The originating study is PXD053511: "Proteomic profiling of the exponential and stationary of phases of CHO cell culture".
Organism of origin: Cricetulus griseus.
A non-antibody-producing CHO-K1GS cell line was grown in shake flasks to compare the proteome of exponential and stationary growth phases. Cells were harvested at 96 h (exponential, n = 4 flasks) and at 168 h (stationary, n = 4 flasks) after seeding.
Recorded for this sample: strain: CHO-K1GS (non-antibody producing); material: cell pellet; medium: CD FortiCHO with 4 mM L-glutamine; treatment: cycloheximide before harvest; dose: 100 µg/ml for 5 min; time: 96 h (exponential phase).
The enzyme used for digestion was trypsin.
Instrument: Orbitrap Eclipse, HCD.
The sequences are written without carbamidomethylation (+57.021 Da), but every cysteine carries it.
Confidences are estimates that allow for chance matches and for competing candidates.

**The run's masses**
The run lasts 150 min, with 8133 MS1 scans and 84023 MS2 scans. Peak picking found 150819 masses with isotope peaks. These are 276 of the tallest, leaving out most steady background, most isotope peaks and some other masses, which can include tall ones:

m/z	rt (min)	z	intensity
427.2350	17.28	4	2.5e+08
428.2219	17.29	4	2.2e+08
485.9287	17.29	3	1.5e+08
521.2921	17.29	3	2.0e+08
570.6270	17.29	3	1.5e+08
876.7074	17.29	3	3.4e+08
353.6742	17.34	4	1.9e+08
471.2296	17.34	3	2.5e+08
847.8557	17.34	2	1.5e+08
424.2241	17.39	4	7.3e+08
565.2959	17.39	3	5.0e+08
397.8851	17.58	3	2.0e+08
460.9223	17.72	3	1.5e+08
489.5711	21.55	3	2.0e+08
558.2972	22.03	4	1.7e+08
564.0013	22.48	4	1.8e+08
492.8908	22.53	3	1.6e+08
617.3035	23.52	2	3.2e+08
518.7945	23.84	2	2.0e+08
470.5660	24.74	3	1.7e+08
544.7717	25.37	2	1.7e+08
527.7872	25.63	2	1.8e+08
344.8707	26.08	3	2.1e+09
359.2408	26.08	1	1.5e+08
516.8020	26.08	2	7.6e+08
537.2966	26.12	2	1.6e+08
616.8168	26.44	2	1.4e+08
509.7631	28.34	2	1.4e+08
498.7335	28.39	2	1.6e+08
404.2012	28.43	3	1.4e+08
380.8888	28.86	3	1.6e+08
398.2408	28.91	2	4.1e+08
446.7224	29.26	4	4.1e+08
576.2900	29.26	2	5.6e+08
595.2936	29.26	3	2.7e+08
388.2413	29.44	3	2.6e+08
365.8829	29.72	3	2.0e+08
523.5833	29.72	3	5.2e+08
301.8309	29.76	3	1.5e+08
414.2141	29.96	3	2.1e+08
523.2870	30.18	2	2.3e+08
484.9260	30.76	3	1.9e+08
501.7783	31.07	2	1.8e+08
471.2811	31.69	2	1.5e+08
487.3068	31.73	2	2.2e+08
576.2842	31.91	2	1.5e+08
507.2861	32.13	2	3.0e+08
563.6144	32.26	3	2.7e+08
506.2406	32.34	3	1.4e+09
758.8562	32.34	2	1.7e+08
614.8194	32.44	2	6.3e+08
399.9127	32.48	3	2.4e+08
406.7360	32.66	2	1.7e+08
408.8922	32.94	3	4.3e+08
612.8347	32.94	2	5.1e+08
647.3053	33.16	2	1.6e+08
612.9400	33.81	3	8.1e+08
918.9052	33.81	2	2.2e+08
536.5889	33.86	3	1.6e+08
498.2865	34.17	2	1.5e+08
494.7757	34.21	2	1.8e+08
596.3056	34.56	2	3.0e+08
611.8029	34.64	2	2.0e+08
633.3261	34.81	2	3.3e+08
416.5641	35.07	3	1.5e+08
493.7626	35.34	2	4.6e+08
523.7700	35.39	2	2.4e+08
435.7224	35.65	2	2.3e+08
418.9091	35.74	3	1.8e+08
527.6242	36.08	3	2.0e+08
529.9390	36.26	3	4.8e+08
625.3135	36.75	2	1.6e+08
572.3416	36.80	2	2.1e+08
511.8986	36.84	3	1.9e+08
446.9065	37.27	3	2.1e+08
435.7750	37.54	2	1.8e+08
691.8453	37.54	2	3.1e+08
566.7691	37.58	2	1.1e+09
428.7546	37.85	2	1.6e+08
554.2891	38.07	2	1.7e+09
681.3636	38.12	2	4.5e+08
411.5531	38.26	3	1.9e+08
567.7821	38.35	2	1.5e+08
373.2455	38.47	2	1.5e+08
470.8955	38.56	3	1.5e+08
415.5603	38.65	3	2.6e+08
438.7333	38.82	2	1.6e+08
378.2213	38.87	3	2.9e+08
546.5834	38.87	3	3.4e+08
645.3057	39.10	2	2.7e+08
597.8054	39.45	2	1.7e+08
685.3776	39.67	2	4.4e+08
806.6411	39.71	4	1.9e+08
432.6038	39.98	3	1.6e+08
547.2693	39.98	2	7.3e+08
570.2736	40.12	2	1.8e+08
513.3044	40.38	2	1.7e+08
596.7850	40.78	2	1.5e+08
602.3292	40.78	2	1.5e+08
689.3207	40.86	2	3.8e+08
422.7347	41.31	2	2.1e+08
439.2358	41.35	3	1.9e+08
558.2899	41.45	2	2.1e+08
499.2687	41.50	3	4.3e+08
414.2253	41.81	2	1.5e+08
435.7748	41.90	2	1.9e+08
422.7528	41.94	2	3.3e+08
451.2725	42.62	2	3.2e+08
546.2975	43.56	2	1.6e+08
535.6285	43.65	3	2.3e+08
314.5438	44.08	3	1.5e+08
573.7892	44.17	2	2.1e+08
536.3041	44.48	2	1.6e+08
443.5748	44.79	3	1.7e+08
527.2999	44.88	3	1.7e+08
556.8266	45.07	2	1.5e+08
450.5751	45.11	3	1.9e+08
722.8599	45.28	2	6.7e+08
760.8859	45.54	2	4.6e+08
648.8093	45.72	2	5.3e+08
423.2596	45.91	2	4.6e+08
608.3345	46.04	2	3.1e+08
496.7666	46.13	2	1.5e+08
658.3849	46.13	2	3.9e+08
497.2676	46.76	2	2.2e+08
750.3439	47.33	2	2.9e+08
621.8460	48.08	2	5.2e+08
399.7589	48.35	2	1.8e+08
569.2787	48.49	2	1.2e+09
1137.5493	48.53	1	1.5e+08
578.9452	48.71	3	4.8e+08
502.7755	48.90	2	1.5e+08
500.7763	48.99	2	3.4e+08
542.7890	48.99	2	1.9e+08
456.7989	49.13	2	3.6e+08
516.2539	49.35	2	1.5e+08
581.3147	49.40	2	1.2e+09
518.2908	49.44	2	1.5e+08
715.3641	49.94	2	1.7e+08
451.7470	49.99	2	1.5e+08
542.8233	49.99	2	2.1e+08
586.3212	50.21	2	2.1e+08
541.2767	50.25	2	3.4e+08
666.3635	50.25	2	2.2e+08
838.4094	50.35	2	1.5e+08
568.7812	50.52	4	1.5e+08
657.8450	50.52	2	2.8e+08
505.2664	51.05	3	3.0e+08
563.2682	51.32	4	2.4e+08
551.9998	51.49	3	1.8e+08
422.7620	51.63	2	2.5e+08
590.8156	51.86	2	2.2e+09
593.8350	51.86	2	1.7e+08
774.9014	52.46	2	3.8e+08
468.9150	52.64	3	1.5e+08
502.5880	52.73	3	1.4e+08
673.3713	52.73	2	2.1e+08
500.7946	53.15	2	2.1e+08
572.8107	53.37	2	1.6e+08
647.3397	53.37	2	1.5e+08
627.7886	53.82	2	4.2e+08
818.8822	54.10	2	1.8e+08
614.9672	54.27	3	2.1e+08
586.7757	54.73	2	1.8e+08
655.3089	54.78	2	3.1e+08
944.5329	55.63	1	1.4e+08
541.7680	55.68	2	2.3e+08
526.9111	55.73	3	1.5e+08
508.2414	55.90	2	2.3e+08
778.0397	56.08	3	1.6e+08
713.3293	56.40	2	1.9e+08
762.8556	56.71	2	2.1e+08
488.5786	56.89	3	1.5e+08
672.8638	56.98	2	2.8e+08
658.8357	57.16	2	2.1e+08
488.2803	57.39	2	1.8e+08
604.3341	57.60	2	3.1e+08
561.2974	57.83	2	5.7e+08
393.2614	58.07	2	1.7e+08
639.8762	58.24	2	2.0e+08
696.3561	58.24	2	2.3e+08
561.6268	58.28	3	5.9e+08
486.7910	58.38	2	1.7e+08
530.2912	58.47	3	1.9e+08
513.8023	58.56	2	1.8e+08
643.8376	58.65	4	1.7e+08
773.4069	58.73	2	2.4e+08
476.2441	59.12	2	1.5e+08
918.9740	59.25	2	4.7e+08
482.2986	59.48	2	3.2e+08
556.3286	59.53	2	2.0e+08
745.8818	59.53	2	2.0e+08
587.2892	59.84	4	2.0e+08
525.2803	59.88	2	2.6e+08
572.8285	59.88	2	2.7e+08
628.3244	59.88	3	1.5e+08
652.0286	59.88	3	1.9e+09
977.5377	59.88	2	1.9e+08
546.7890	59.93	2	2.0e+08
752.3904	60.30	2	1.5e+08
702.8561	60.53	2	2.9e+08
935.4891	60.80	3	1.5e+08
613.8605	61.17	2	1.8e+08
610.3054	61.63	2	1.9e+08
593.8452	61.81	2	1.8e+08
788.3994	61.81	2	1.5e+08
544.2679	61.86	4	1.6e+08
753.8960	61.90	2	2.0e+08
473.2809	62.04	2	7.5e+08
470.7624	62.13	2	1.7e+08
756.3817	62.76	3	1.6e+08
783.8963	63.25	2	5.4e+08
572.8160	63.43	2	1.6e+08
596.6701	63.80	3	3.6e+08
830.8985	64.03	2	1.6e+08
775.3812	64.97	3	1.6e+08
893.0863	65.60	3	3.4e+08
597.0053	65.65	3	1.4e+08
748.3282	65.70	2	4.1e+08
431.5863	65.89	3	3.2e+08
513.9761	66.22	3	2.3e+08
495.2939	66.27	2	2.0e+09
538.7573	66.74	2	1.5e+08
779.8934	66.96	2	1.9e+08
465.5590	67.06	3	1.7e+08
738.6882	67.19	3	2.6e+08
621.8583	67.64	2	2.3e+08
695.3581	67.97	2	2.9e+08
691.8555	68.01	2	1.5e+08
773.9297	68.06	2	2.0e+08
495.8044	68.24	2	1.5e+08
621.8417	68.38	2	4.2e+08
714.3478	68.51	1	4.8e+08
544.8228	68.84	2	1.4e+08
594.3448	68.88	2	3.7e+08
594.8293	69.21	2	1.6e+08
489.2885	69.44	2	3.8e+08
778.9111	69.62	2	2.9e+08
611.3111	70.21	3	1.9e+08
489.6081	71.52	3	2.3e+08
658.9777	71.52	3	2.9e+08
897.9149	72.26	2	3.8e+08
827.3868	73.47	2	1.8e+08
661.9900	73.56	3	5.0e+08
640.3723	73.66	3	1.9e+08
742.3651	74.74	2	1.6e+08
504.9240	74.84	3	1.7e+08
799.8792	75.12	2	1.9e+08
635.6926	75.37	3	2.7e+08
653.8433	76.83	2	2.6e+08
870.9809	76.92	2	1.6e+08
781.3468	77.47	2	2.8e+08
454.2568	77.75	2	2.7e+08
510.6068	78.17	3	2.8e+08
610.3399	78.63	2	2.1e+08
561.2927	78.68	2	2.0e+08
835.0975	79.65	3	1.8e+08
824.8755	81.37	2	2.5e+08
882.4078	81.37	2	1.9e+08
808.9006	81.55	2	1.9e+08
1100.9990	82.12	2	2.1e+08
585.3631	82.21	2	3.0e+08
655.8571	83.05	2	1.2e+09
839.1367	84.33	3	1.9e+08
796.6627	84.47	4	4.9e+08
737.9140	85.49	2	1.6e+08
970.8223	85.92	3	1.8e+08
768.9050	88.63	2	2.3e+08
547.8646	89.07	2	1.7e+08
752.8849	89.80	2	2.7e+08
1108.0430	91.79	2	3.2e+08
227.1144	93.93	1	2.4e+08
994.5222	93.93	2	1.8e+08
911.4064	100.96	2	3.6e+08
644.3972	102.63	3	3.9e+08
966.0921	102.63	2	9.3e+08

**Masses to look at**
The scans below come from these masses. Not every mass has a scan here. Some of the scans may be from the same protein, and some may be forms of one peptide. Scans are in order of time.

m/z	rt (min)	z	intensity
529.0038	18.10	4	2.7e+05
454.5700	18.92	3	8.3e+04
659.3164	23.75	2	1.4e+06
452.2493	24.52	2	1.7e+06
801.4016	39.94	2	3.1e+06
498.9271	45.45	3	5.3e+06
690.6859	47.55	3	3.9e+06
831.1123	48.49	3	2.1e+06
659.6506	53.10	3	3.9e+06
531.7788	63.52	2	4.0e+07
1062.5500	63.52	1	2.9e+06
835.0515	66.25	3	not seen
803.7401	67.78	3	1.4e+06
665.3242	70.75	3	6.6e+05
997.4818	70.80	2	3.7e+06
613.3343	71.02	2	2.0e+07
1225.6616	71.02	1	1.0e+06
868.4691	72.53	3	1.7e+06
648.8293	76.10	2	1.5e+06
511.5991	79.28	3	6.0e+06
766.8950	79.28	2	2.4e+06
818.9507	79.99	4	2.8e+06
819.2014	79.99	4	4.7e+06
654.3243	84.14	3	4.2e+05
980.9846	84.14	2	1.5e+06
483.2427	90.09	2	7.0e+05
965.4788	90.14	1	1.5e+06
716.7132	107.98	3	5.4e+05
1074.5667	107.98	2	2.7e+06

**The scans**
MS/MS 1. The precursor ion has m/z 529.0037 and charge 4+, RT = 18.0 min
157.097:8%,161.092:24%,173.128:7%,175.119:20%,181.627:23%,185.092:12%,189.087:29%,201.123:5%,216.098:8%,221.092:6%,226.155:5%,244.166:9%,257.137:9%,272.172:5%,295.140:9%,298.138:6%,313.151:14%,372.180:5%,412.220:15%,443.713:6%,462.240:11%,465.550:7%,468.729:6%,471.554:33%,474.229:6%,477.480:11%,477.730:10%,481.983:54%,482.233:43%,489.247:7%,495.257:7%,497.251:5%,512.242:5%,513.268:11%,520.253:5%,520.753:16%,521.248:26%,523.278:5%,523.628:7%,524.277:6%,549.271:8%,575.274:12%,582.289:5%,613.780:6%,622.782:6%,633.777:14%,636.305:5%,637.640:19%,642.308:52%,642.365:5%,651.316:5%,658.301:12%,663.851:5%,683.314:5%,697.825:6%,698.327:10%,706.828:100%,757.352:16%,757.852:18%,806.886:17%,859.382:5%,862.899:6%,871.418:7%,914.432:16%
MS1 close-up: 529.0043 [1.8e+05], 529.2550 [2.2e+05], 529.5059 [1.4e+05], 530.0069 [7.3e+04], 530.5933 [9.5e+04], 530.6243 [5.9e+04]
Assignment: STPSQVTPAEEKDGHSPMSK
Conf.: confident, 99%
Protein: Microtubule-associated protein 1A (Map1a, A0A9J7G8Z0)
Peak annotations: {"y13²⁺": 706.828, "y18⁴⁺": 481.983, "y18³⁺": 642.308, "y18⁴⁺ isotope": 482.233, "y13³⁺": 471.554, "b2": 189.087, "a2": 161.092, "y14²⁺ isotope": 757.852, "y15²⁺": 806.886, "y14²⁺": 757.352, "y17²⁺": 914.432, "int. PSQV": 412.220, "int. PSQ": 313.151, "int. PS": 185.092, "y12²⁺": 658.301, "y4": 462.240, "int. PSQVT": 513.268, "y13-H2O²⁺ isotope": 698.327, "int. PSQ-H2O": 295.140, "int. SQ": 216.098, "int. PS-CO": 157.097, "y5": 549.271, "int. VT-CO": 173.128, "y11²⁺": 622.782, "int. PAE": 298.138, "y13-H2O²⁺": 697.825, "y11-H2O²⁺": 613.780, "y7²⁺": 372.180, "int. VT": 201.123, "b6-H2O": 582.289}

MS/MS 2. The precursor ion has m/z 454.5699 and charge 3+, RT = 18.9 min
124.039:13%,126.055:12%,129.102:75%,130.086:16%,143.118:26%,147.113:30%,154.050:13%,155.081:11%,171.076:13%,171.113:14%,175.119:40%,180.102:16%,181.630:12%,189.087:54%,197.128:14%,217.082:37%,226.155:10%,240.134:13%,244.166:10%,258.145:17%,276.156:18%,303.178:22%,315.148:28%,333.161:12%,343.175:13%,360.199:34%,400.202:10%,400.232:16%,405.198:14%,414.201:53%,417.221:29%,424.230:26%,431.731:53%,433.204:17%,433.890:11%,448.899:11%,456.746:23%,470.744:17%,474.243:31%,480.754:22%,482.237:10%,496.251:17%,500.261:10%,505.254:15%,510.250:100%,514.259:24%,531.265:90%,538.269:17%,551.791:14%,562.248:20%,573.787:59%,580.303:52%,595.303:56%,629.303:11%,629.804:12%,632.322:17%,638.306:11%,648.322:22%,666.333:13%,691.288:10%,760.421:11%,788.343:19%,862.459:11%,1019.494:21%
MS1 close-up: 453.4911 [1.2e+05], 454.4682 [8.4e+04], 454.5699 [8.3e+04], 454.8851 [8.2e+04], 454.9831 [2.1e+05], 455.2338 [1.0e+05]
Assignment: QNASVPVEHPQR
Conf.: fairly confident, 90%
Protein: Zyxin (Zyx, A0A8C2L6K0)
Peak annotations: {"y7²⁺": 431.731, "y1": 175.119, "y5-H2O": 648.322, "y2": 303.178, "y3": 400.232, "y10-NH3²⁺": 551.791, "y5": 666.333, "y7": 862.459, "precursor-NH3³⁺": 448.899, "b5-H2O": 482.237}

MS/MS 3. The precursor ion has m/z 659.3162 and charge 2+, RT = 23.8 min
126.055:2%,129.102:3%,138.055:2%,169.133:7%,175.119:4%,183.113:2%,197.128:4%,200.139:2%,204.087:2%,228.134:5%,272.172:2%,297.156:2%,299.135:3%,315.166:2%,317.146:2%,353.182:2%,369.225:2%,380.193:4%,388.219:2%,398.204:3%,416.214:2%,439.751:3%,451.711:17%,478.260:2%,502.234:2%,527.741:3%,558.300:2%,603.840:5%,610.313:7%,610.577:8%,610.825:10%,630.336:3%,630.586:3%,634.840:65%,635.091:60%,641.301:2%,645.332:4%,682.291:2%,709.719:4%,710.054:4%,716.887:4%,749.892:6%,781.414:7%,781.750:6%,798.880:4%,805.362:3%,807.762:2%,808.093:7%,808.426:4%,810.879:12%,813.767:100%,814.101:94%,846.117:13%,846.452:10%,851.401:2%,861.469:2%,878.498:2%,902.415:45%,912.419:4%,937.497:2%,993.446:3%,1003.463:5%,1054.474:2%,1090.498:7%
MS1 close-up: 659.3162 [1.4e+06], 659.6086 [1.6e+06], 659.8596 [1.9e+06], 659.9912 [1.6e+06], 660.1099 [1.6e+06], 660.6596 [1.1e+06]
Assignment: AGVSTPCSGAASPR
Conf.: confident, 99%
Protein: SLAIN motif family, member 2 (Slain2, A0A8C2QDY7)
Peak annotations: {"y9": 902.415, "y9²⁺": 451.711, "y11": 1090.498, "b3": 228.134, "y10": 1003.463, "y1": 175.119, "y7": 645.332, "y8": 805.362, "b5-H2O": 398.204, "y10²⁺": 502.234, "y6": 558.300, "y2": 272.172, "b5": 416.214, "a3": 200.139, "b4": 315.166, "b4-H2O": 297.156, "a5": 388.219}

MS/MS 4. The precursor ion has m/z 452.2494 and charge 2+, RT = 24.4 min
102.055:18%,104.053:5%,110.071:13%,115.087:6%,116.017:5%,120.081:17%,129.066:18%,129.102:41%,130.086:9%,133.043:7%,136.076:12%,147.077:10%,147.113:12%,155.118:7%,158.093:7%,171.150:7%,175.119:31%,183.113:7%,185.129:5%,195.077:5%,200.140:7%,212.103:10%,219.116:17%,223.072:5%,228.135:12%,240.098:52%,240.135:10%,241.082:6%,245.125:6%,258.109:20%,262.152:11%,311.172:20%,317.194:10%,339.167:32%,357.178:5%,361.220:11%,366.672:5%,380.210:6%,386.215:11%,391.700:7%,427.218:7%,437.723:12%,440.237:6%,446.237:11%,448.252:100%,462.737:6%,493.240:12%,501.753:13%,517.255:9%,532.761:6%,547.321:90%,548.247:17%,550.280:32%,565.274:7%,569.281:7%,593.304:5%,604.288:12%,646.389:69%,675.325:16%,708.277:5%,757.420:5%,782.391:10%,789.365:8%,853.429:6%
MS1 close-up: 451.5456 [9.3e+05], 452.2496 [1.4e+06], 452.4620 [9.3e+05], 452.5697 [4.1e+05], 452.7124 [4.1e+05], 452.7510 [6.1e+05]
Assignment: EQVVSVSR
Conf.: confident, 99%
Protein: Lysosome-associated membrane glycoprotein 2 (LAMP2, P49130)
Peak annotations: {"y4": 448.252, "y5": 547.321, "y6": 646.389, "b2-H2O": 240.098, "b3-H2O": 339.167, "y1": 175.119, "b2": 258.109, "a1": 102.055, "int. QV": 228.135, "y2": 262.152, "y3": 361.220, "int. QV-CO": 200.140, "y1-NH3": 158.093, "b2-NH3": 241.082, "y2-NH3": 245.125, "b3": 357.178, "y7-NH3": 757.420}

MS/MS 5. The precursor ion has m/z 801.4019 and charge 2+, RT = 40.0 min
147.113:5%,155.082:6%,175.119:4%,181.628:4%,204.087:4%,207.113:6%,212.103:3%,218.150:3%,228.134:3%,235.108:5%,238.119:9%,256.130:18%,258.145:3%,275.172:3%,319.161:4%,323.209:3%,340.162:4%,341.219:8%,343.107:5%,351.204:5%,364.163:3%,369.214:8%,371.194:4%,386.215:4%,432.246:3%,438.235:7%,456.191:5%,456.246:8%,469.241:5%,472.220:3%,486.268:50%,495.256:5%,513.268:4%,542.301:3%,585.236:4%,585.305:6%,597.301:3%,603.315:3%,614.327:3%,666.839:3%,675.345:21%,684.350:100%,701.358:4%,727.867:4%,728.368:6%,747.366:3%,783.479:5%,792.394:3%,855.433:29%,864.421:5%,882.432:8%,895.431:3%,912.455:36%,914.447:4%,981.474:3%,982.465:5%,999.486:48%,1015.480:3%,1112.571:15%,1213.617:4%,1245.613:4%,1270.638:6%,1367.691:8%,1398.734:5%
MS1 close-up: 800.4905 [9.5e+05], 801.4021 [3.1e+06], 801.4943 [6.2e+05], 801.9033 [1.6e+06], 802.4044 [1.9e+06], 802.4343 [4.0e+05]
Assignment: FSPGTLSGPGSQPNQK
Conf.: confident, 99%
Protein: Zyxin (Zyx, A0A8C2L6K0)
Peak annotations: {"y14²⁺": 684.350, "y4": 486.268, "y10": 999.486, "y9": 912.455, "y8": 855.433, "y14-H2O²⁺": 675.345, "int. PGT": 256.130, "y11": 1112.571, "int. PGT-H2O": 238.119, "int. PGTLS": 456.246, "y14": 1367.691, "int. PGTL": 369.214, "a2": 207.113, "int. PG": 155.082, "b6-H2O": 585.305, "y13": 1270.638, "y15²⁺ isotope": 728.368, "b2": 235.108, "y1": 147.113, "y4-NH3": 469.241, "y10-NH3": 982.465, "y15²⁺": 727.867, "int. QPN": 340.162, "y6": 701.358, "y12": 1213.617, "int. PGTLSG": 513.268, "precursor-H2O²⁺": 792.394, "y2-NH3": 258.145, "int. PN": 212.103, "y5-NH3": 597.301, "b5-H2O": 472.220, "y2": 275.172, "b8": 747.366, "y5": 614.327, "b6": 603.315, "y9-NH3": 895.431, "y10-H2O": 981.474}

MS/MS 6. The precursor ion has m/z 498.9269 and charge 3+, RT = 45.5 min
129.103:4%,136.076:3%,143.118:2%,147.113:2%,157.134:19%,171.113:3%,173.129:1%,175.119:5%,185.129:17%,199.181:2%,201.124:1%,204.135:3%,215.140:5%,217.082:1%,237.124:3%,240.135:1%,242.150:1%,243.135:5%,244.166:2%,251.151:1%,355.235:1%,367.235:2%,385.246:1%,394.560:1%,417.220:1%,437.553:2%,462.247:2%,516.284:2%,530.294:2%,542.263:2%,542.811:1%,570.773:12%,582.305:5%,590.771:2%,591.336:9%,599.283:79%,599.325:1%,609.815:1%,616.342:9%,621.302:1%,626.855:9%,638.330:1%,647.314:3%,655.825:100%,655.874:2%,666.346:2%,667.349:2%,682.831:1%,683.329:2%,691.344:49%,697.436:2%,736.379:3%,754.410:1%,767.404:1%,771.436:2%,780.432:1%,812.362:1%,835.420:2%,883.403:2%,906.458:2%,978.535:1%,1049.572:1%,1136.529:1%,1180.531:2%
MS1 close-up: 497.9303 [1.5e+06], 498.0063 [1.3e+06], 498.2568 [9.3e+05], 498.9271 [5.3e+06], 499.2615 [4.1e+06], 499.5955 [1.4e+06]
Assignment: LALGGCANRPFYR
Conf.: confident, 99%
Protein: Small ribosomal subunit protein bS16m (Mrps16, A0A9J7J7N2)
Peak annotations: {"y11²⁺": 655.825, "y10²⁺": 599.283, "y12²⁺": 691.344, "a2": 157.134, "b2": 185.129, "y9²⁺": 570.773, "y1": 175.119, "y4": 582.305, "y11-NH3²⁺": 647.314, "imm(Y)": 136.076, "int. LG": 171.113, "y10-NH3²⁺": 590.771, "y6-NH3": 835.420, "int. LG-CO": 143.118, "y11³⁺": 437.553, "y8²⁺": 542.263, "y7-NH3": 906.458, "y7²⁺": 462.247, "y10-NH3": 1180.531, "y12-NH3²⁺ isotope": 683.329, "y12-NH3²⁺": 682.831, "b4": 355.235, "int. ALG": 242.150}

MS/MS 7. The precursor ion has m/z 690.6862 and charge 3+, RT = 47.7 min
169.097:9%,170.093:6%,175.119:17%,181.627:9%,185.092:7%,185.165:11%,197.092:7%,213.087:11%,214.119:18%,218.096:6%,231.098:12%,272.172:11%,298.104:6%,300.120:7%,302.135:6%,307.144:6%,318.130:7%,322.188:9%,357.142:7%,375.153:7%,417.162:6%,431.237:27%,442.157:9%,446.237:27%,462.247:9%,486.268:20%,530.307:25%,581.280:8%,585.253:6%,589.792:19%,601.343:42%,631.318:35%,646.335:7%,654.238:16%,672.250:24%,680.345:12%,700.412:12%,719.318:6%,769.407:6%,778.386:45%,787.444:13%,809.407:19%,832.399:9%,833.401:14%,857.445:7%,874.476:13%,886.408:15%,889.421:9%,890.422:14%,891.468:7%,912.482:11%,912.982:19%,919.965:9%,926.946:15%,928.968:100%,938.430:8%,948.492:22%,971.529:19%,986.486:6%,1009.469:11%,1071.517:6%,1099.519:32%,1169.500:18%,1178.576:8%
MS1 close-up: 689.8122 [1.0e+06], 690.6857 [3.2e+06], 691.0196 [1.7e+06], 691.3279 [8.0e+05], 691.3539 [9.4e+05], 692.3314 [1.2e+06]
Assignment: VNPFRPGDSEPSSVAVGAQR
Conf.: fairly confident, 90%
Protein: Zyxin (Zyx, A0A8C2L6K0)
Peak annotations: {"y18²⁺": 928.968, "y6": 601.343, "b10": 1099.519, "y4": 431.237, "y5": 530.307, "y10²⁺": 486.268, "y10": 971.529, "b2": 214.119, "y1": 175.119, "y8": 787.444, "y9": 874.476, "y7": 700.412, "y18-H2O²⁺": 919.965, "y9-NH3": 857.445, "b2-NH3": 197.092, "int. PS": 185.092, "int. PGDS": 357.142, "a10": 1071.517}

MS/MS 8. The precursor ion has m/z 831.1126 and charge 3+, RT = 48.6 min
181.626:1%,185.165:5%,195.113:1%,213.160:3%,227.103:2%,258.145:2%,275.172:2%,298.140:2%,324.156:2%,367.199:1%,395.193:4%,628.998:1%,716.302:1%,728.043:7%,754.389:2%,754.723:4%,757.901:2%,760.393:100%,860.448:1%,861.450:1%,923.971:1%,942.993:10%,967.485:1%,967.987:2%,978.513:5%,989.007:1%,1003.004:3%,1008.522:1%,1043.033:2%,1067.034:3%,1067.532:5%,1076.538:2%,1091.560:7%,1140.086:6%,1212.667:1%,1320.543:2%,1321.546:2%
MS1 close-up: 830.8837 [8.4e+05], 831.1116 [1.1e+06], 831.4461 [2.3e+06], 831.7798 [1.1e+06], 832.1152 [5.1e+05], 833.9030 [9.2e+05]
Assignment: LVPPEAPSSVGTGSPQRPSLTSAQK
Conf.: fairly confident, 90%
Protein: Zyxin (Zyx, A0A8C2L6K0)
Peak annotations: {"y23³⁺": 760.393, "y19²⁺": 942.993, "y22³⁺": 728.043, "y22²⁺": 1091.560, "y23²⁺": 1140.086, "a2": 185.165, "y20²⁺": 978.513, "int. PPEA": 395.193, "b2": 213.160, "int. PEA": 298.140, "int. PPE": 324.156, "y21²⁺": 1043.033, "y2": 275.172, "y15²⁺": 757.901, "y2-NH3": 258.145, "b9-H2O": 860.448, "y11": 1212.667}

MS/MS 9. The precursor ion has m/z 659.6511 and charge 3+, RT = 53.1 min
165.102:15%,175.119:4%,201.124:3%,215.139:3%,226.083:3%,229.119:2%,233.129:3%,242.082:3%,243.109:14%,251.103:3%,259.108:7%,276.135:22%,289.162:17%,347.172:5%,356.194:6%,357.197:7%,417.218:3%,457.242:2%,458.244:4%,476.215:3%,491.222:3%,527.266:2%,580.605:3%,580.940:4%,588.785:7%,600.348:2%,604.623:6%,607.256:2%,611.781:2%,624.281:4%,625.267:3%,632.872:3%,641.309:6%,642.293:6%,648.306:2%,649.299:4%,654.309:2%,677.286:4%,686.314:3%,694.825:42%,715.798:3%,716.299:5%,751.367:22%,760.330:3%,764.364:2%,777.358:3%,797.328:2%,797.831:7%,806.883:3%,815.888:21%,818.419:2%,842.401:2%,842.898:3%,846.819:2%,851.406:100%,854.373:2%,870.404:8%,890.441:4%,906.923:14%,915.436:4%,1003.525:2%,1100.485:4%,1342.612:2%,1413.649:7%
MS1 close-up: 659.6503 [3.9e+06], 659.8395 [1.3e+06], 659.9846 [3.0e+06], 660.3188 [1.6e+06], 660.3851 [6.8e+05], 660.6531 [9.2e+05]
Assignment: FQAEIPDRLTEGESDNR
Conf.: confident, 99%
Protein: Metastasis-associated gene family, member 2 (Mta2, A0A061I8L9)
Peak annotations: {"y15²⁺": 851.406, "y12²⁺": 694.825, "y13²⁺": 751.367, "b2": 276.135, "y14²⁺": 815.888, "y2": 289.162, "y16-NH3²⁺": 906.923, "y10²⁺": 588.785, "b2-NH3": 259.108, "b3": 347.172, "y16²⁺": 915.436, "y6": 677.286, "y1": 175.119, "y15-NH3²⁺": 842.898, "y12-NH3²⁺": 686.314, "b4": 476.215, "y14-H2O²⁺": 806.883, "y4": 491.222, "int. LT": 215.139, "y15-H2O²⁺": 842.401}
Further peaks fit a co-eluting peptide: VSELLQGMDQAK (2+, m/z 659.84): y6 649.299, y7 777.358, y8 890.441, y9 1003.525

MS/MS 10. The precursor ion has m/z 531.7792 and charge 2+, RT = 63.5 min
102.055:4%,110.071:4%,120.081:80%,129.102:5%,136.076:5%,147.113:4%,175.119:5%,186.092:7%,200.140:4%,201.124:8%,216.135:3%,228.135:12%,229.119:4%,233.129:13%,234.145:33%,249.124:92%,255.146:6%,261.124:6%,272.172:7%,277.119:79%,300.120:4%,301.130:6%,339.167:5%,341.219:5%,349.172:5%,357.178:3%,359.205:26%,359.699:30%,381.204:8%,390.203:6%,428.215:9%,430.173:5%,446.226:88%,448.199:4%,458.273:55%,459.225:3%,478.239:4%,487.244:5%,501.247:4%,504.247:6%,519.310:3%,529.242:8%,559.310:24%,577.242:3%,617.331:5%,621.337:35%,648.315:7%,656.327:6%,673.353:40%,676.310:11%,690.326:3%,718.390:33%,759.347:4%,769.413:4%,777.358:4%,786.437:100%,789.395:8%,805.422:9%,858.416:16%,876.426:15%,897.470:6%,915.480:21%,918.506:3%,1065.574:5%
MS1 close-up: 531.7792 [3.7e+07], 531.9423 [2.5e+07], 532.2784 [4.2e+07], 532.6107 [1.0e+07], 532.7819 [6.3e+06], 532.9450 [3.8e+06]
Assignment: FELNLPDSK
Conf.: confident, 99%
Protein: Lysosome-associated membrane glycoprotein 2 (LAMP2, P49130)
Peak annotations: {"y7": 786.437, "a2": 249.124, "y4": 446.226, "imm(F)": 120.081, "b2": 277.119, "y6": 673.353, "y2": 234.145, "y5": 559.310, "y8": 915.480, "int. LN": 228.135, "y4-H2O": 428.215, "b3": 390.203, "y6-NH3": 656.327, "b4": 504.247, "y8-H2O": 897.470, "int. ELN-H2O": 339.167, "y3": 349.172, "int. LNL": 341.219, "b5": 617.331, "y1-H2O": 129.102, "y7-NH3": 769.413, "imm(E)": 102.055, "int. PDS": 300.120, "int. LN-CO": 200.140, "y1": 147.113, "y2-H2O": 216.135, "int. ELN": 357.178}

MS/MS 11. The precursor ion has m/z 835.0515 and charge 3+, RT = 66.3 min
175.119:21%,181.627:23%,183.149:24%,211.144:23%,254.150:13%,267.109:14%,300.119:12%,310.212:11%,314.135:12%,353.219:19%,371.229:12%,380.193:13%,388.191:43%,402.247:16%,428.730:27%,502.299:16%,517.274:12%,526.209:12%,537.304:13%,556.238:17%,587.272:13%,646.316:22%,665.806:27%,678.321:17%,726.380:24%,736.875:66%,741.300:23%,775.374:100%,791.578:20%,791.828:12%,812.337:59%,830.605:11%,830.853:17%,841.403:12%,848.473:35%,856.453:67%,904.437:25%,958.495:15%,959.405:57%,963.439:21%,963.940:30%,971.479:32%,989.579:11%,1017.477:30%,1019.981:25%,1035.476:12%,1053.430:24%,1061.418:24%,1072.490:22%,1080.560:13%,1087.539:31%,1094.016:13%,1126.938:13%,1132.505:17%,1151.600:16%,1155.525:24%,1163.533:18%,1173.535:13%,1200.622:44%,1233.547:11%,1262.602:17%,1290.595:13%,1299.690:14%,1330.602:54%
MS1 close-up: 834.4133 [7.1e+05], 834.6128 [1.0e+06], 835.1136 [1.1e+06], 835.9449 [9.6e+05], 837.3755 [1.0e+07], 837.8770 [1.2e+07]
Assignment: ESTFLDEGTDEQAMTPLQHTPR
Conf.: fairly confident, 90%
Protein: Microtubule-associated protein 1A (Map1a, A0A9J7G8Z0)
Peak annotations: {"y7": 848.473, "y17²⁺ isotope": 963.940, "y18²⁺": 1019.981, "y1": 175.119, "y17²⁺": 963.439, "y10": 1151.600, "y9": 1080.560, "y15²⁺": 841.403, "b3-H2O": 300.119}
Further peaks fit a co-eluting peptide: VVPLVQMGETDANVAK (2+, m/z 835.94): y5 502.299, y9 904.437, y10 1035.476, y11 1163.533, y12 1262.602

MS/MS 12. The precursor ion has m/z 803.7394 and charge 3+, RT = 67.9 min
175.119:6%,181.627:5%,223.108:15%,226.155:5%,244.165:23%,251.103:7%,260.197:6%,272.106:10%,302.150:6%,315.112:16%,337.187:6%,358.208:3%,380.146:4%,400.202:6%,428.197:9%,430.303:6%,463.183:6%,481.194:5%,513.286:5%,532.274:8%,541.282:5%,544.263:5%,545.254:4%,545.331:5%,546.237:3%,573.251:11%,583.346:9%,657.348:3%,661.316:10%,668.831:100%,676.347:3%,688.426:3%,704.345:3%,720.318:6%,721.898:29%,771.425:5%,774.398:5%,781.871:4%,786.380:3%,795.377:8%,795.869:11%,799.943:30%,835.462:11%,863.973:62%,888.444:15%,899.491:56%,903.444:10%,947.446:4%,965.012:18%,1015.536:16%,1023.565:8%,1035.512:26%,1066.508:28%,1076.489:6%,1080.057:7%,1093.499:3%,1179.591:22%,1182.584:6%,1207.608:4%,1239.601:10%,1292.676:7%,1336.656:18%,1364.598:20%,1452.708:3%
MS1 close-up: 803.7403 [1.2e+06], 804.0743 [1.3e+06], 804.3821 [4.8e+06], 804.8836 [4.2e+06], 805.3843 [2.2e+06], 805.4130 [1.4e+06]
Assignment: SYETMAGAGVPFSANGRPLASGIR
Conf.: fairly confident, 90%
Protein: Metastasis-associated gene family, member 2 (Mta2, A0A061I8L9)
Peak annotations: {"y18²⁺": 863.973, "y19²⁺": 899.491, "y16²⁺": 799.943, "y14²⁺": 721.898, "y20²⁺": 965.012, "y21²⁺": 1015.536, "a2": 223.108, "y17²⁺": 835.462, "y10-NH3": 1023.565, "b2": 251.103, "y22²⁺": 1080.057, "y1": 175.119, "b4-H2O": 463.183, "y15²⁺": 771.425, "b4": 481.194, "b3": 380.146}

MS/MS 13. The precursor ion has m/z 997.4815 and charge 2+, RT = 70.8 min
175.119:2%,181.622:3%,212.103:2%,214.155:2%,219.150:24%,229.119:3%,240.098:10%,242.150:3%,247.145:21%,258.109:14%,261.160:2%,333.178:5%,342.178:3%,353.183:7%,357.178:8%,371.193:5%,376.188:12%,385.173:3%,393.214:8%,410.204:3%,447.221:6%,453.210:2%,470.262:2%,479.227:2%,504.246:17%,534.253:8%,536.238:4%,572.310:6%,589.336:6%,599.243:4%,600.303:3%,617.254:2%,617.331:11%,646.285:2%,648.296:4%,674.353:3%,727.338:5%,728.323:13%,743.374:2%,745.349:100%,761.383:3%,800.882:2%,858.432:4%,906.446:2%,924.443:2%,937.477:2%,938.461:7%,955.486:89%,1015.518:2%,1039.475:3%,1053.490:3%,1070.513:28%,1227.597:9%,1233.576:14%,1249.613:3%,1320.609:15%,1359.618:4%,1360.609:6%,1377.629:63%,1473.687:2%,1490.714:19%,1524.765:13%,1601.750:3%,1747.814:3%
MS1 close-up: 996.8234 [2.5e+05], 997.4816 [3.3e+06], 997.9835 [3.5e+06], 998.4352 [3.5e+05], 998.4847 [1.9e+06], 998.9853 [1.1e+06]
Assignment: FVEQLGSYDPLPNSNGEK
Conf.: confident, 99%
Protein: Small ribosomal subunit protein bS16m (Mrps16, A0A9J7J7N2)
Peak annotations: {"y7": 745.349, "y9": 955.486, "y13": 1377.629, "y10": 1070.513, "a2": 219.150, "b2": 247.145, "y14": 1490.714, "b4": 504.246, "y12": 1320.609, "y11": 1233.576, "int. EQ": 258.109, "y7-NH3": 728.323, "b3": 376.188, "b5": 617.331, "int. EQ-H2O": 240.098, "int. VEQ": 357.178, "y5": 534.253, "int. EQL-H2O": 353.183, "y9-NH3": 938.461, "a5": 589.336, "y4": 447.221, "y13-NH3": 1360.609, "y7-H2O": 727.338, "y3": 333.178, "int. EQL": 371.193, "y8": 858.432, "y6": 648.296, "int. PNSNGE": 599.243, "y13-H2O": 1359.618, "int. QL": 242.150, "b9": 1039.475, "y10-NH3": 1053.490, "y15-NH3": 1601.750, "b11": 1249.613, "b6": 674.353, "int. VE": 229.119, "y16": 1747.814, "b5-NH3": 600.303, "b7": 761.383, "y14-NH3": 1473.687, "y9-H2O": 937.477, "b8": 924.443, "y15-H2O²⁺": 800.882, "int. PN": 212.103, "b8-H2O": 906.446, "int. VEQL": 470.262, "b7-H2O": 743.374, "int. QL-CO": 214.155}

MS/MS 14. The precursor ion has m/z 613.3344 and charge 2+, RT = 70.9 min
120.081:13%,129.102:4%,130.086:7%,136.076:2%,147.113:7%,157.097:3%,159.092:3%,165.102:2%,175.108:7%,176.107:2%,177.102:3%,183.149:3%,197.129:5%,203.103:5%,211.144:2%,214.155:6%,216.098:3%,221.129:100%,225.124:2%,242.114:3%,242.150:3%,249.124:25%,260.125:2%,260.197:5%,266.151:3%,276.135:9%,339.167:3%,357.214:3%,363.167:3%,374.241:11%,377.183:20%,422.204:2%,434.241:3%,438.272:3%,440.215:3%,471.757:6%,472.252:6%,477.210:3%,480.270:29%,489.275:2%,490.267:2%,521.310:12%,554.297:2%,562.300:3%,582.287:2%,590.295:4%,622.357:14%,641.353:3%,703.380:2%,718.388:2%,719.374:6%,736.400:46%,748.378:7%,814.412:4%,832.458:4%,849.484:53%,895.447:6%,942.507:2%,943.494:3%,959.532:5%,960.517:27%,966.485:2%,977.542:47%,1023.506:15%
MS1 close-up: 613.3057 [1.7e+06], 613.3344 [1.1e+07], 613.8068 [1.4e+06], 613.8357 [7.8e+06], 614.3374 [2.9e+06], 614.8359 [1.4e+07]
Assignment: TFQINTFNLK
Conf.: confident, 99%
Protein: Lysosome-associated membrane glycoprotein 2 (LAMP2, P49130)
Peak annotations: {"a2": 221.129, "y7": 849.484, "y8": 977.542, "y6": 736.400, "y8-H2O²⁺": 480.270, "y8-NH3": 960.517, "b2": 249.124, "b3": 377.183, "y5": 622.357, "imm(F)": 120.081, "y4": 521.310, "y3": 374.241, "int. FQ": 276.135, "y1-NH3": 130.086, "y1": 147.113, "y6-NH3": 719.374, "int. QI-CO": 214.155, "b4-H2O": 472.252, "y8-H2O": 959.532, "y2": 260.197, "y1-H2O": 129.102, "y7-NH3": 832.458, "int. QI": 242.150, "y3-NH3": 357.214, "int. NTF": 363.167, "int. NTFN": 477.210, "int. NT": 216.098, "y9-NH3²⁺": 554.297, "y8²⁺": 489.275, "b4": 490.267, "y6-H2O": 718.388}
Further peaks fit a co-eluting peptide: TTGAFWQTWK (2+, m/z 613.31): b2 203.103, b3 260.125, y3 434.241, y4 562.300, y5 748.378, y6 895.447, y7 966.485, y8 1023.506

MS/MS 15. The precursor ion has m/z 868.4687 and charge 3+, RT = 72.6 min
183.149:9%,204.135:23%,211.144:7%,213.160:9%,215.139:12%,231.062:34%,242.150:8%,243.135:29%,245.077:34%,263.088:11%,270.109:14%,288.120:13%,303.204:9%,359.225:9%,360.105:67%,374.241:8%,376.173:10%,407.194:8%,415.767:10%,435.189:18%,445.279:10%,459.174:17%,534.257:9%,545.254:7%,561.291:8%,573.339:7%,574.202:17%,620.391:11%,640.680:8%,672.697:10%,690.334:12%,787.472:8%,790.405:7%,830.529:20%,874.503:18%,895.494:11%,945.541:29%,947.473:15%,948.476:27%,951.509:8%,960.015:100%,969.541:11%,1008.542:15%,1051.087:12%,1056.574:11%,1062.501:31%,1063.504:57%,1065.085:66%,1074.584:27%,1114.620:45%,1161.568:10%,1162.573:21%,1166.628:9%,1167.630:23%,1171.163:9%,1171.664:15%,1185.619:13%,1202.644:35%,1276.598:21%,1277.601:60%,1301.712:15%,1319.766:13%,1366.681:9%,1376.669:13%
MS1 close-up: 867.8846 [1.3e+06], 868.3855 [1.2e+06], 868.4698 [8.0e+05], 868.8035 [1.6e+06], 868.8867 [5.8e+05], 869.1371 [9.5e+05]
Assignment: AVRPPVPLPAPSHPASTNEPIVLED
Conf.: fairly confident, 90%
Protein: Metastasis-associated gene family, member 2 (Mta2, A0A061I8L9)
Peak annotations: {"b19²⁺": 960.015, "b21²⁺": 1065.085, "b22²⁺": 1114.620, "y2-H2O": 245.077, "b8": 830.529, "b20²⁺": 1008.542, "b23²⁺ isotope": 1171.664, "b13": 1319.766, "b21-NH3²⁺": 1056.574, "b18²⁺": 895.494, "y2": 263.088, "b6": 620.391, "b8²⁺": 415.767, "y3": 376.173, "b23²⁺": 1171.163, "b7²⁺": 359.225, "b19-NH3²⁺": 951.509}

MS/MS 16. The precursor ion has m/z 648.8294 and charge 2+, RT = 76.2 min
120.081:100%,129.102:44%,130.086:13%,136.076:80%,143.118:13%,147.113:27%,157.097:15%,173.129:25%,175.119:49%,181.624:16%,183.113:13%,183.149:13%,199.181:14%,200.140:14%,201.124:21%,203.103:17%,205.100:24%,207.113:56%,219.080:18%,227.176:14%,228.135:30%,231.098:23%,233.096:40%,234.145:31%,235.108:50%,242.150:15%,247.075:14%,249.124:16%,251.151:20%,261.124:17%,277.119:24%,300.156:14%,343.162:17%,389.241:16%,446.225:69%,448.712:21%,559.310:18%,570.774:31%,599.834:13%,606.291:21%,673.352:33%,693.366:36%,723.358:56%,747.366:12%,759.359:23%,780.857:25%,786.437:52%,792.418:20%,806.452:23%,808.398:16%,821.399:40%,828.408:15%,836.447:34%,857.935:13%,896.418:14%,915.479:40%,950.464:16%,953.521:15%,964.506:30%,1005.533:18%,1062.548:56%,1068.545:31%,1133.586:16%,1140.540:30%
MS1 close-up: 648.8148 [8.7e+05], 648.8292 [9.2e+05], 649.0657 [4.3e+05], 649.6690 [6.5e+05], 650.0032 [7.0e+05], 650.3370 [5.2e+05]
Compared with scan 10, the neutral mass is about 234.10 Da heavier. The peaks in common include scan 10's y1, y2, y4, y5, y6, y7 and y8.
Assignment: YAFELNLPDSK
Conf.: confident, 99%
Protein: Lysosome-associated membrane glycoprotein 2 (LAMP2, P49130)
Peak annotations: {"imm(F)": 120.081, "imm(Y)": 136.076, "y4": 446.225, "a2": 207.113, "y9": 1062.548, "y7": 786.437, "b2": 235.108, "y1-H2O": 129.102, "y8": 915.479, "y6": 673.352, "y2": 234.145, "y1": 147.113, "b5-H2O": 606.291, "y5": 559.310, "y10": 1133.586, "y1-NH3": 130.086}

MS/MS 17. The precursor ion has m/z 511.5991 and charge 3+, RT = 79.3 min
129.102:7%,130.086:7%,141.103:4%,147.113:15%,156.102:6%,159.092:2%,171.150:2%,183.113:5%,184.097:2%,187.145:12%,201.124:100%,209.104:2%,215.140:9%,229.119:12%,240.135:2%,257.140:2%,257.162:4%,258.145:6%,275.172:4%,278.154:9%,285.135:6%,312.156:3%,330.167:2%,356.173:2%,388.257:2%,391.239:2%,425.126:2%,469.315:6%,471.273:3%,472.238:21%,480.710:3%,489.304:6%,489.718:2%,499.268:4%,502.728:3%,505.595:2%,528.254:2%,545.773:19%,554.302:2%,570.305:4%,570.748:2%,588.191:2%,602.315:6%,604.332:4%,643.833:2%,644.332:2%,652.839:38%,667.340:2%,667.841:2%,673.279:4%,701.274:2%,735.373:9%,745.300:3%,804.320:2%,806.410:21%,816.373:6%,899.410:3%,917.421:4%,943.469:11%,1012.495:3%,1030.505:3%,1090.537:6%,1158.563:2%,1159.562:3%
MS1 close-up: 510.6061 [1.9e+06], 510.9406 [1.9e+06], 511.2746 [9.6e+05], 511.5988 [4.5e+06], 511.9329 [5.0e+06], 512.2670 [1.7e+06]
Assignment: DITLFHAMDTLQK
Conf.: confident, 99%
Protein: Metastasis-associated gene family, member 2 (Mta2, A0A061I8L9)
Peak annotations: {"a2": 201.124, "y11²⁺": 652.839, "y8²⁺": 472.238, "y7": 806.410, "y9²⁺": 545.773, "y1": 147.113, "int. IT-CO": 187.145, "b2": 229.119, "y8": 943.469, "y6": 735.373, "int. IT": 215.140, "y1-H2O": 129.102, "y1-NH3": 130.086, "y9": 1090.537, "y4": 489.304, "int. FH": 285.135, "y2-NH3": 258.145, "y10²⁺": 602.315, "y2": 275.172, "int. TLFH": 499.268, "y5": 604.332, "y2-H2O": 257.162, "b3-H2O": 312.156, "y11-NH3²⁺": 644.332, "int. FH-CO": 257.140, "b3": 330.167, "precursor-H2O³⁺": 505.595, "int. FHA": 356.173, "y11-H2O²⁺": 643.833, "int. HA": 209.104, "y3": 388.257}

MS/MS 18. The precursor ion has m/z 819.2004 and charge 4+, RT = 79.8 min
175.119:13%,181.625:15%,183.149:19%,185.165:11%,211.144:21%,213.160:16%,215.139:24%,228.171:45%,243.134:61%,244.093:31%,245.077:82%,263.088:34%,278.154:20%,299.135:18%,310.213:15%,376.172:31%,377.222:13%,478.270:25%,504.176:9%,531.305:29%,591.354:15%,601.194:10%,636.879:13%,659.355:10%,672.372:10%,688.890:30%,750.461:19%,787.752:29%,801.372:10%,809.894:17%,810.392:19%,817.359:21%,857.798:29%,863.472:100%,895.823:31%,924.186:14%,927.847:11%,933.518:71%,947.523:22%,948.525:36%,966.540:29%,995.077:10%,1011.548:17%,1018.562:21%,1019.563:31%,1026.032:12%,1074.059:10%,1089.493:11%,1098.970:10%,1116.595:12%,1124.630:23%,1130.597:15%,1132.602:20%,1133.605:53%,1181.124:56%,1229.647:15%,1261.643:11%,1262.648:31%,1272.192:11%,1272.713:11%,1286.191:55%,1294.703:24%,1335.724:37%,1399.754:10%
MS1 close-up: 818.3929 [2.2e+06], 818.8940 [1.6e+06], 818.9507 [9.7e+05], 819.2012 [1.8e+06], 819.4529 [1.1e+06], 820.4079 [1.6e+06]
Assignment: VKPTLMAVRPPVPLPAPSHPASTNEPIVLED as its M+1 isotope
Conf.: fairly confident, 90%
Protein: Metastasis-associated gene family, member 2 (Mta2, A0A061I8L9)
Peak annotations: {"b25³⁺": 863.472, "y2-H2O": 245.077, "b27³⁺": 933.518, "b25-NH3²⁺": 1286.191, "b2": 228.171, "y2": 263.088, "y3": 376.172, "b26³⁺": 895.823, "b28³⁺": 966.540, "b25²⁺": 1294.703, "b2-NH3": 211.144, "b14²⁺": 750.461, "int. VPL": 310.213, "b12-NH3²⁺": 636.879, "b19²⁺": 995.077}

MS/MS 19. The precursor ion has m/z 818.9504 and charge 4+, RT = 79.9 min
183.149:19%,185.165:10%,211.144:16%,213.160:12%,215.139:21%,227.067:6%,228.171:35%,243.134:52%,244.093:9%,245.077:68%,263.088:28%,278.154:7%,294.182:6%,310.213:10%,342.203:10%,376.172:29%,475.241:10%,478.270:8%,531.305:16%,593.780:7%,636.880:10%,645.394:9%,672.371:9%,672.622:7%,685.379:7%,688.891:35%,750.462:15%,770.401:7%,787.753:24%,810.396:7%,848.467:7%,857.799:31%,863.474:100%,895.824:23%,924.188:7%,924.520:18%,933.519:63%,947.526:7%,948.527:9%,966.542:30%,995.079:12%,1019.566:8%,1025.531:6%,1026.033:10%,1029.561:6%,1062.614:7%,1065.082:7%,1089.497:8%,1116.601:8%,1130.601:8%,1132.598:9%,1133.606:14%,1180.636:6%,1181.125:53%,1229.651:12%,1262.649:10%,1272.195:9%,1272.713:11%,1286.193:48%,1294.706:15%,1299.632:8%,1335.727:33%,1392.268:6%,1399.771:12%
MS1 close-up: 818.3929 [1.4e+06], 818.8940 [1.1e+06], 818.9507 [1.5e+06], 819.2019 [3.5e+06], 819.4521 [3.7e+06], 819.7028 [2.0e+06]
Relative to scan 15, the neutral mass is about 669.39 Da heavier. Shared peaks include scan 15's y2 and y3. Shifted by that mass, divided by the ion's charge: scan 15's b8²⁺ to 750.462 (b14²⁺ here), b19²⁺ to 1294.706 (b25²⁺ here), b21²⁺ to 1399.771 (b27²⁺ here).
Assignment: VKPTLMAVRPPVPLPAPSHPASTNEPIVLED
Conf.: fairly confident, 90%
Protein: Metastasis-associated gene family, member 2 (Mta2, A0A061I8L9)
Peak annotations: {"b25³⁺": 863.474, "y2-H2O": 245.077, "b27³⁺": 933.519, "int. LE": 243.134, "b25-NH3²⁺": 1286.193, "b2": 228.171, "b28³⁺": 966.542, "y3": 376.172, "y2": 263.088, "b26³⁺": 895.824, "int. TL": 215.139, "b2-NH3": 211.144, "b25²⁺": 1294.706, "b14²⁺": 750.462, "int. IV": 213.160, "b27²⁺": 1399.771, "b19²⁺": 995.079, "int. IV-CO": 185.165, "b12-NH3²⁺": 636.880, "int. VLE": 342.203, "int. VPL": 310.213, "y4": 475.241, "b12²⁺": 645.394, "y6": 685.379, "int. PPV": 294.182}
Further peaks fit a co-eluting peptide: AGDMENAENILTVMK (2+, m/z 818.39): b3 244.093, y2 278.154, y4 478.270, y8 947.526, y10 1132.598

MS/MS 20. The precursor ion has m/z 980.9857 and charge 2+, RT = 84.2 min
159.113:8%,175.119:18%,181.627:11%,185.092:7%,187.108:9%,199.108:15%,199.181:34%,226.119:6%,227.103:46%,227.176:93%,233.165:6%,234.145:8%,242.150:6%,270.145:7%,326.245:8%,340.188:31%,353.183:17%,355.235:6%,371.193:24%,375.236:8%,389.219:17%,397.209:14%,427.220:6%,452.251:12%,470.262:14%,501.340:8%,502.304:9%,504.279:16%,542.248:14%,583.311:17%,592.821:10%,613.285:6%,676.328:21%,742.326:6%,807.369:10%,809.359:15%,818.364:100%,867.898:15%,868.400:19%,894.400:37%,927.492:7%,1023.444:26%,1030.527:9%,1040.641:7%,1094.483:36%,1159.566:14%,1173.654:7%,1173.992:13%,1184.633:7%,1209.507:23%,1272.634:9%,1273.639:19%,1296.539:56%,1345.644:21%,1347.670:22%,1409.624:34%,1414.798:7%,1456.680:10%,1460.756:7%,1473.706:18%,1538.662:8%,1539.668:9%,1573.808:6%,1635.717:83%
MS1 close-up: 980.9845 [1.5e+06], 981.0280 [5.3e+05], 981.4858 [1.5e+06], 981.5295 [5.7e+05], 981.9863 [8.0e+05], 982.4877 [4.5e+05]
Assignment: LLVPELSDAESMGDETVR
Conf.: confident, 99%
Protein: PIH1 domain-containing protein 1 (Pih1d1, A0A9J7H1J7)
Peak annotations: {"y15²⁺": 818.364, "b2": 227.176, "y15": 1635.717, "y12": 1296.539, "int. PE": 227.103, "y8": 894.400, "y10": 1094.483, "y13": 1409.624, "a2": 199.181, "int. PEL": 340.188, "y9": 1023.444, "y11": 1209.507, "y6": 676.328, "y16²⁺ isotope": 868.400, "y1": 175.119, "y4": 504.279, "y15-H2O²⁺": 809.359, "int. PE-CO": 199.108, "y16²⁺": 867.898, "int. PELSD": 542.248, "y7": 807.369, "y14 isotope": 1539.668, "y14": 1538.662, "y3": 375.236, "b3": 326.245, "int. PELS": 427.220, "int. PELSDA": 613.285}

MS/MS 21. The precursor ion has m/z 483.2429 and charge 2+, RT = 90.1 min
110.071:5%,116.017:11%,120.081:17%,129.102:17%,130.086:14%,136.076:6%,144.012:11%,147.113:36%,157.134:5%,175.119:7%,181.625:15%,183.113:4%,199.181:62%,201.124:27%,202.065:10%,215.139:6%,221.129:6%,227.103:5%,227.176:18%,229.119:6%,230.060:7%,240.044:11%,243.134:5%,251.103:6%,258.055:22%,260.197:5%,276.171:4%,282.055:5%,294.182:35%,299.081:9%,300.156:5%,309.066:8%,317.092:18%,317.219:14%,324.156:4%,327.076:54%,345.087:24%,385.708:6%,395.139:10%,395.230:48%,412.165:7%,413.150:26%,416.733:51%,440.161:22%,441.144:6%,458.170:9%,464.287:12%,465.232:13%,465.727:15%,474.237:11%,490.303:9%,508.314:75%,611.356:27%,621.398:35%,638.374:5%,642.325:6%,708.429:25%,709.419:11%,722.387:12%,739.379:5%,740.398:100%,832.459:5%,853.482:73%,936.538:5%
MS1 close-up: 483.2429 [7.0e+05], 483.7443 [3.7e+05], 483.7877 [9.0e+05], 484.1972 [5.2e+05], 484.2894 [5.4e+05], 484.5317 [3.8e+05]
Assignment: CN[Ammonia-loss]SLLTFK
Conf.: fairly confident, 90%
Protein: Lysosome-associated membrane glycoprotein 2 (LAMP2, P49130)
Peak annotations: {"y4": 508.314, "int. LL-CO": 199.181, "b3-H2O": 327.076, "y3": 395.230, "y1": 147.113, "y5": 621.398, "y2": 294.182, "int. SL": 201.124, "y6": 708.429, "b3": 345.087, "b4-H2O": 440.161, "b2": 258.055, "int. LL": 227.176, "a3": 317.092, "imm(F)": 120.081, "y1-H2O": 129.102, "y1-NH3": 130.086, "precursor-H2O²⁺": 474.237, "b2-H2O": 240.044, "y4-H2O": 490.303, "b4": 458.170, "a2": 230.060, "b4-NH3": 441.144, "int. LT": 215.139, "y2-H2O": 276.171, "int. SL-H2O": 183.113}

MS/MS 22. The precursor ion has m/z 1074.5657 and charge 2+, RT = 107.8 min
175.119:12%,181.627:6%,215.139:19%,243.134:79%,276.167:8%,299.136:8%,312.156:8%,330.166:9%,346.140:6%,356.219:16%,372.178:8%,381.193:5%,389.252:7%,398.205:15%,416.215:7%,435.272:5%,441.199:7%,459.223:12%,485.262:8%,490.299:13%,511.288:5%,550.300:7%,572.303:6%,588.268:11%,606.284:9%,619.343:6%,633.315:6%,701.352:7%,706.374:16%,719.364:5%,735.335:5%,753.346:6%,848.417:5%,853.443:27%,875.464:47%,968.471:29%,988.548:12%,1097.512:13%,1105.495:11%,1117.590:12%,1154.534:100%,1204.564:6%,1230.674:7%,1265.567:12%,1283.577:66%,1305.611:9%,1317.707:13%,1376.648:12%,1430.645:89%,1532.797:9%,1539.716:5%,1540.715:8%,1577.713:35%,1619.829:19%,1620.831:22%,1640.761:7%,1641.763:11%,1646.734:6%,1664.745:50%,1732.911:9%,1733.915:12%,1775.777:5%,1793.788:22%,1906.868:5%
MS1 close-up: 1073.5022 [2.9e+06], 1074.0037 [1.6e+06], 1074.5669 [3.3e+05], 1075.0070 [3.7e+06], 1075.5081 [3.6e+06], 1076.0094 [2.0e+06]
Assignment: GSATVISSQSIEIPLDDIFR
Conf.: confident, 99%
Protein: Lysosome-associated membrane glycoprotein 2 (LAMP2, P49130)
Peak annotations: {"y7": 875.464, "y14 isotope": 1620.831, "y14": 1619.829, "b5-H2O": 398.205, "y11": 1317.707, "y9": 1117.590, "y8": 988.548, "y15 isotope": 1733.915, "y1": 175.119, "y13": 1532.797, "y15": 1732.911, "b4-H2O": 299.136, "b5": 416.215, "y10": 1230.674, "y4": 550.300, "y3": 435.272, "b6-H2O": 511.288}
Further peaks fit a co-eluting peptide: IEIESFFEGEDFSETLTR (2+, m/z 1075.01): b2 243.134, y2 276.167, b3 356.219, y3 389.252, b4 485.262, y4 490.299, y5 619.343, y6 706.374, b6 719.364, y7 853.443, y8 968.471, y9 1097.512, y10 1154.534, y11 1283.577, y12 1430.645, y13 1577.713, y14 1664.745, y15 1793.788, y16 1906.868

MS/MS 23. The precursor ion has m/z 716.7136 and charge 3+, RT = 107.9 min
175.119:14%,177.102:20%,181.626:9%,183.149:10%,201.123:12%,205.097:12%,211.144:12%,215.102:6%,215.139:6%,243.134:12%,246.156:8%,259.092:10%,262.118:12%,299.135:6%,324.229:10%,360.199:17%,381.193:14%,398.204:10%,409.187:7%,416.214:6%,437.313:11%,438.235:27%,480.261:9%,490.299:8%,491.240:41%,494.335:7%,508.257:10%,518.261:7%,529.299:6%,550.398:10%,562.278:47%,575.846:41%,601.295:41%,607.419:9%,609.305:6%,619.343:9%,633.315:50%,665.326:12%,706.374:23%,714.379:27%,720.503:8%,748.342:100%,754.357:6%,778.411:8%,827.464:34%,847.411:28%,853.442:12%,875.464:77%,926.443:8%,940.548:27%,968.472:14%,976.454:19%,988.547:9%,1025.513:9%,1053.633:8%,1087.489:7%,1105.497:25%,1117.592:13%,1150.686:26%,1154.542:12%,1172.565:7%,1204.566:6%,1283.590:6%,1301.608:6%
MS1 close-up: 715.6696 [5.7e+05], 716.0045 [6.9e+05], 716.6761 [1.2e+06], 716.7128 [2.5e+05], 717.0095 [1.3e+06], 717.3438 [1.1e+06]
Same neutral mass as scan 22, in a different charge state and at about the same time. Shared peaks include scan 22's b5, y1, y7, y8 and y9.
Assignment: GSATVISSQSIEIPLDDIFR
Conf.: fairly confident, 90%
Protein: Lysosome-associated membrane glycoprotein 2 (LAMP2, P49130)
Peak annotations: {"y7": 875.464, "y12-H2O²⁺": 714.379, "y7²⁺": 438.235, "y1": 175.119, "y6-NH3²⁺": 381.193, "y9": 1117.592, "y5": 665.326, "b5-H2O": 398.204, "int. IPL": 324.229, "y8": 988.547, "y6": 778.411, "b5": 416.214, "b4-H2O": 299.135, "b6": 529.299}
Further peaks fit a co-eluting peptide: LGLPLLLLPEEAR (2+, m/z 717.44): y2 246.156, b5 494.335, y5 601.295, b6 607.419, b7 720.503, y7 827.464, y8 940.548, y9 1053.633, y10 1150.686

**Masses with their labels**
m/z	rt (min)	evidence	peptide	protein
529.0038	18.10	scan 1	STPSQVTPAEEKDGHSPMSK	Map1a
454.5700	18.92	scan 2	QNASVPVEHPQR	Zyx
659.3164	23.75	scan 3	AGVSTPCSGAASPR	Slain2
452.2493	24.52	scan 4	EQVVSVSR	LAMP2
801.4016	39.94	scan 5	FSPGTLSGPGSQPNQK	Zyx
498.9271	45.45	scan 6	LALGGCANRPFYR	Mrps16
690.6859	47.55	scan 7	VNPFRPGDSEPSSVAVGAQR	Zyx
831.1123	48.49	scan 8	LVPPEAPSSVGTGSPQRPSLTSAQK	Zyx
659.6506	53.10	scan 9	FQAEIPDRLTEGESDNR	Mta2
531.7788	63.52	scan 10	FELNLPDSK	LAMP2
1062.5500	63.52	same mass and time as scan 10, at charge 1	FELNLPDSK	LAMP2
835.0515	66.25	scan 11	ESTFLDEGTDEQAMTPLQHTPR	Map1a
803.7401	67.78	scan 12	SYETMAGAGVPFSANGRPLASGIR	Mta2
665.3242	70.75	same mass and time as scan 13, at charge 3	FVEQLGSYDPLPNSNGEK	Mrps16
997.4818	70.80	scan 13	FVEQLGSYDPLPNSNGEK	Mrps16
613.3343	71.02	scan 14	TFQINTFNLK	LAMP2
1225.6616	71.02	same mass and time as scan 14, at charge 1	TFQINTFNLK	LAMP2
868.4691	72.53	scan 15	AVRPPVPLPAPSHPASTNEPIVLED	Mta2
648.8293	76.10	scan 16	YAFELNLPDSK	LAMP2
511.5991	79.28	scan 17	DITLFHAMDTLQK	Mta2
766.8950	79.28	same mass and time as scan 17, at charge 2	DITLFHAMDTLQK	Mta2
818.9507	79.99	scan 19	VKPTLMAVRPPVPLPAPSHPASTNEPIVLED	Mta2
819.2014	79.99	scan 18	VKPTLMAVRPPVPLPAPSHPASTNEPIVLED as its M+1 isotope	Mta2
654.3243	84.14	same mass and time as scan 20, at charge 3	LLVPELSDAESMGDETVR	Pih1d1
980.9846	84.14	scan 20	LLVPELSDAESMGDETVR	Pih1d1
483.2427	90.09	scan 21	CN[Ammonia-loss]SLLTFK	LAMP2
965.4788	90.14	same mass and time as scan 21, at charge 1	CN[Ammonia-loss]SLLTFK	LAMP2
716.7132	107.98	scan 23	GSATVISSQSIEIPLDDIFR	LAMP2
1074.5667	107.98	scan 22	GSATVISSQSIEIPLDDIFR	LAMP2

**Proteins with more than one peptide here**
- Scans 1 and 11: 2 peptides of Microtubule-associated protein 1A (Map1a, A0A9J7G8Z0). These scans cover residues 1939-1960 and 2861-2880 of its 3015 residues.
- Scans 2, 5, 7 and 8: 4 peptides of Zyxin (Zyx, A0A8C2L6K0). These scans cover residues 38-57, 271-311 and 369-380 of its 579 residues.
- Scans 4, 10, 14, 16, 21, 22 and 23: 6 peptides of Lysosome-associated membrane glycoprotein 2 (LAMP2, P49130). These scans cover residues 27-37, 133-160 and 334-351 of its 410 residues.
- Scans 6 and 13: 2 peptides of Small ribosomal subunit protein bS16m (Mrps16, A0A9J7J7N2). These scans cover residues 149-161 and 175-192 of its 263 residues.
- Scans 9, 12, 15, 17, 18 and 19: 5 peptides of Metastasis-associated gene family, member 2 (Mta2, A0A061I8L9). These scans cover residues 153-169, 228-240, 561-584 and 638-668 of its 668 residues.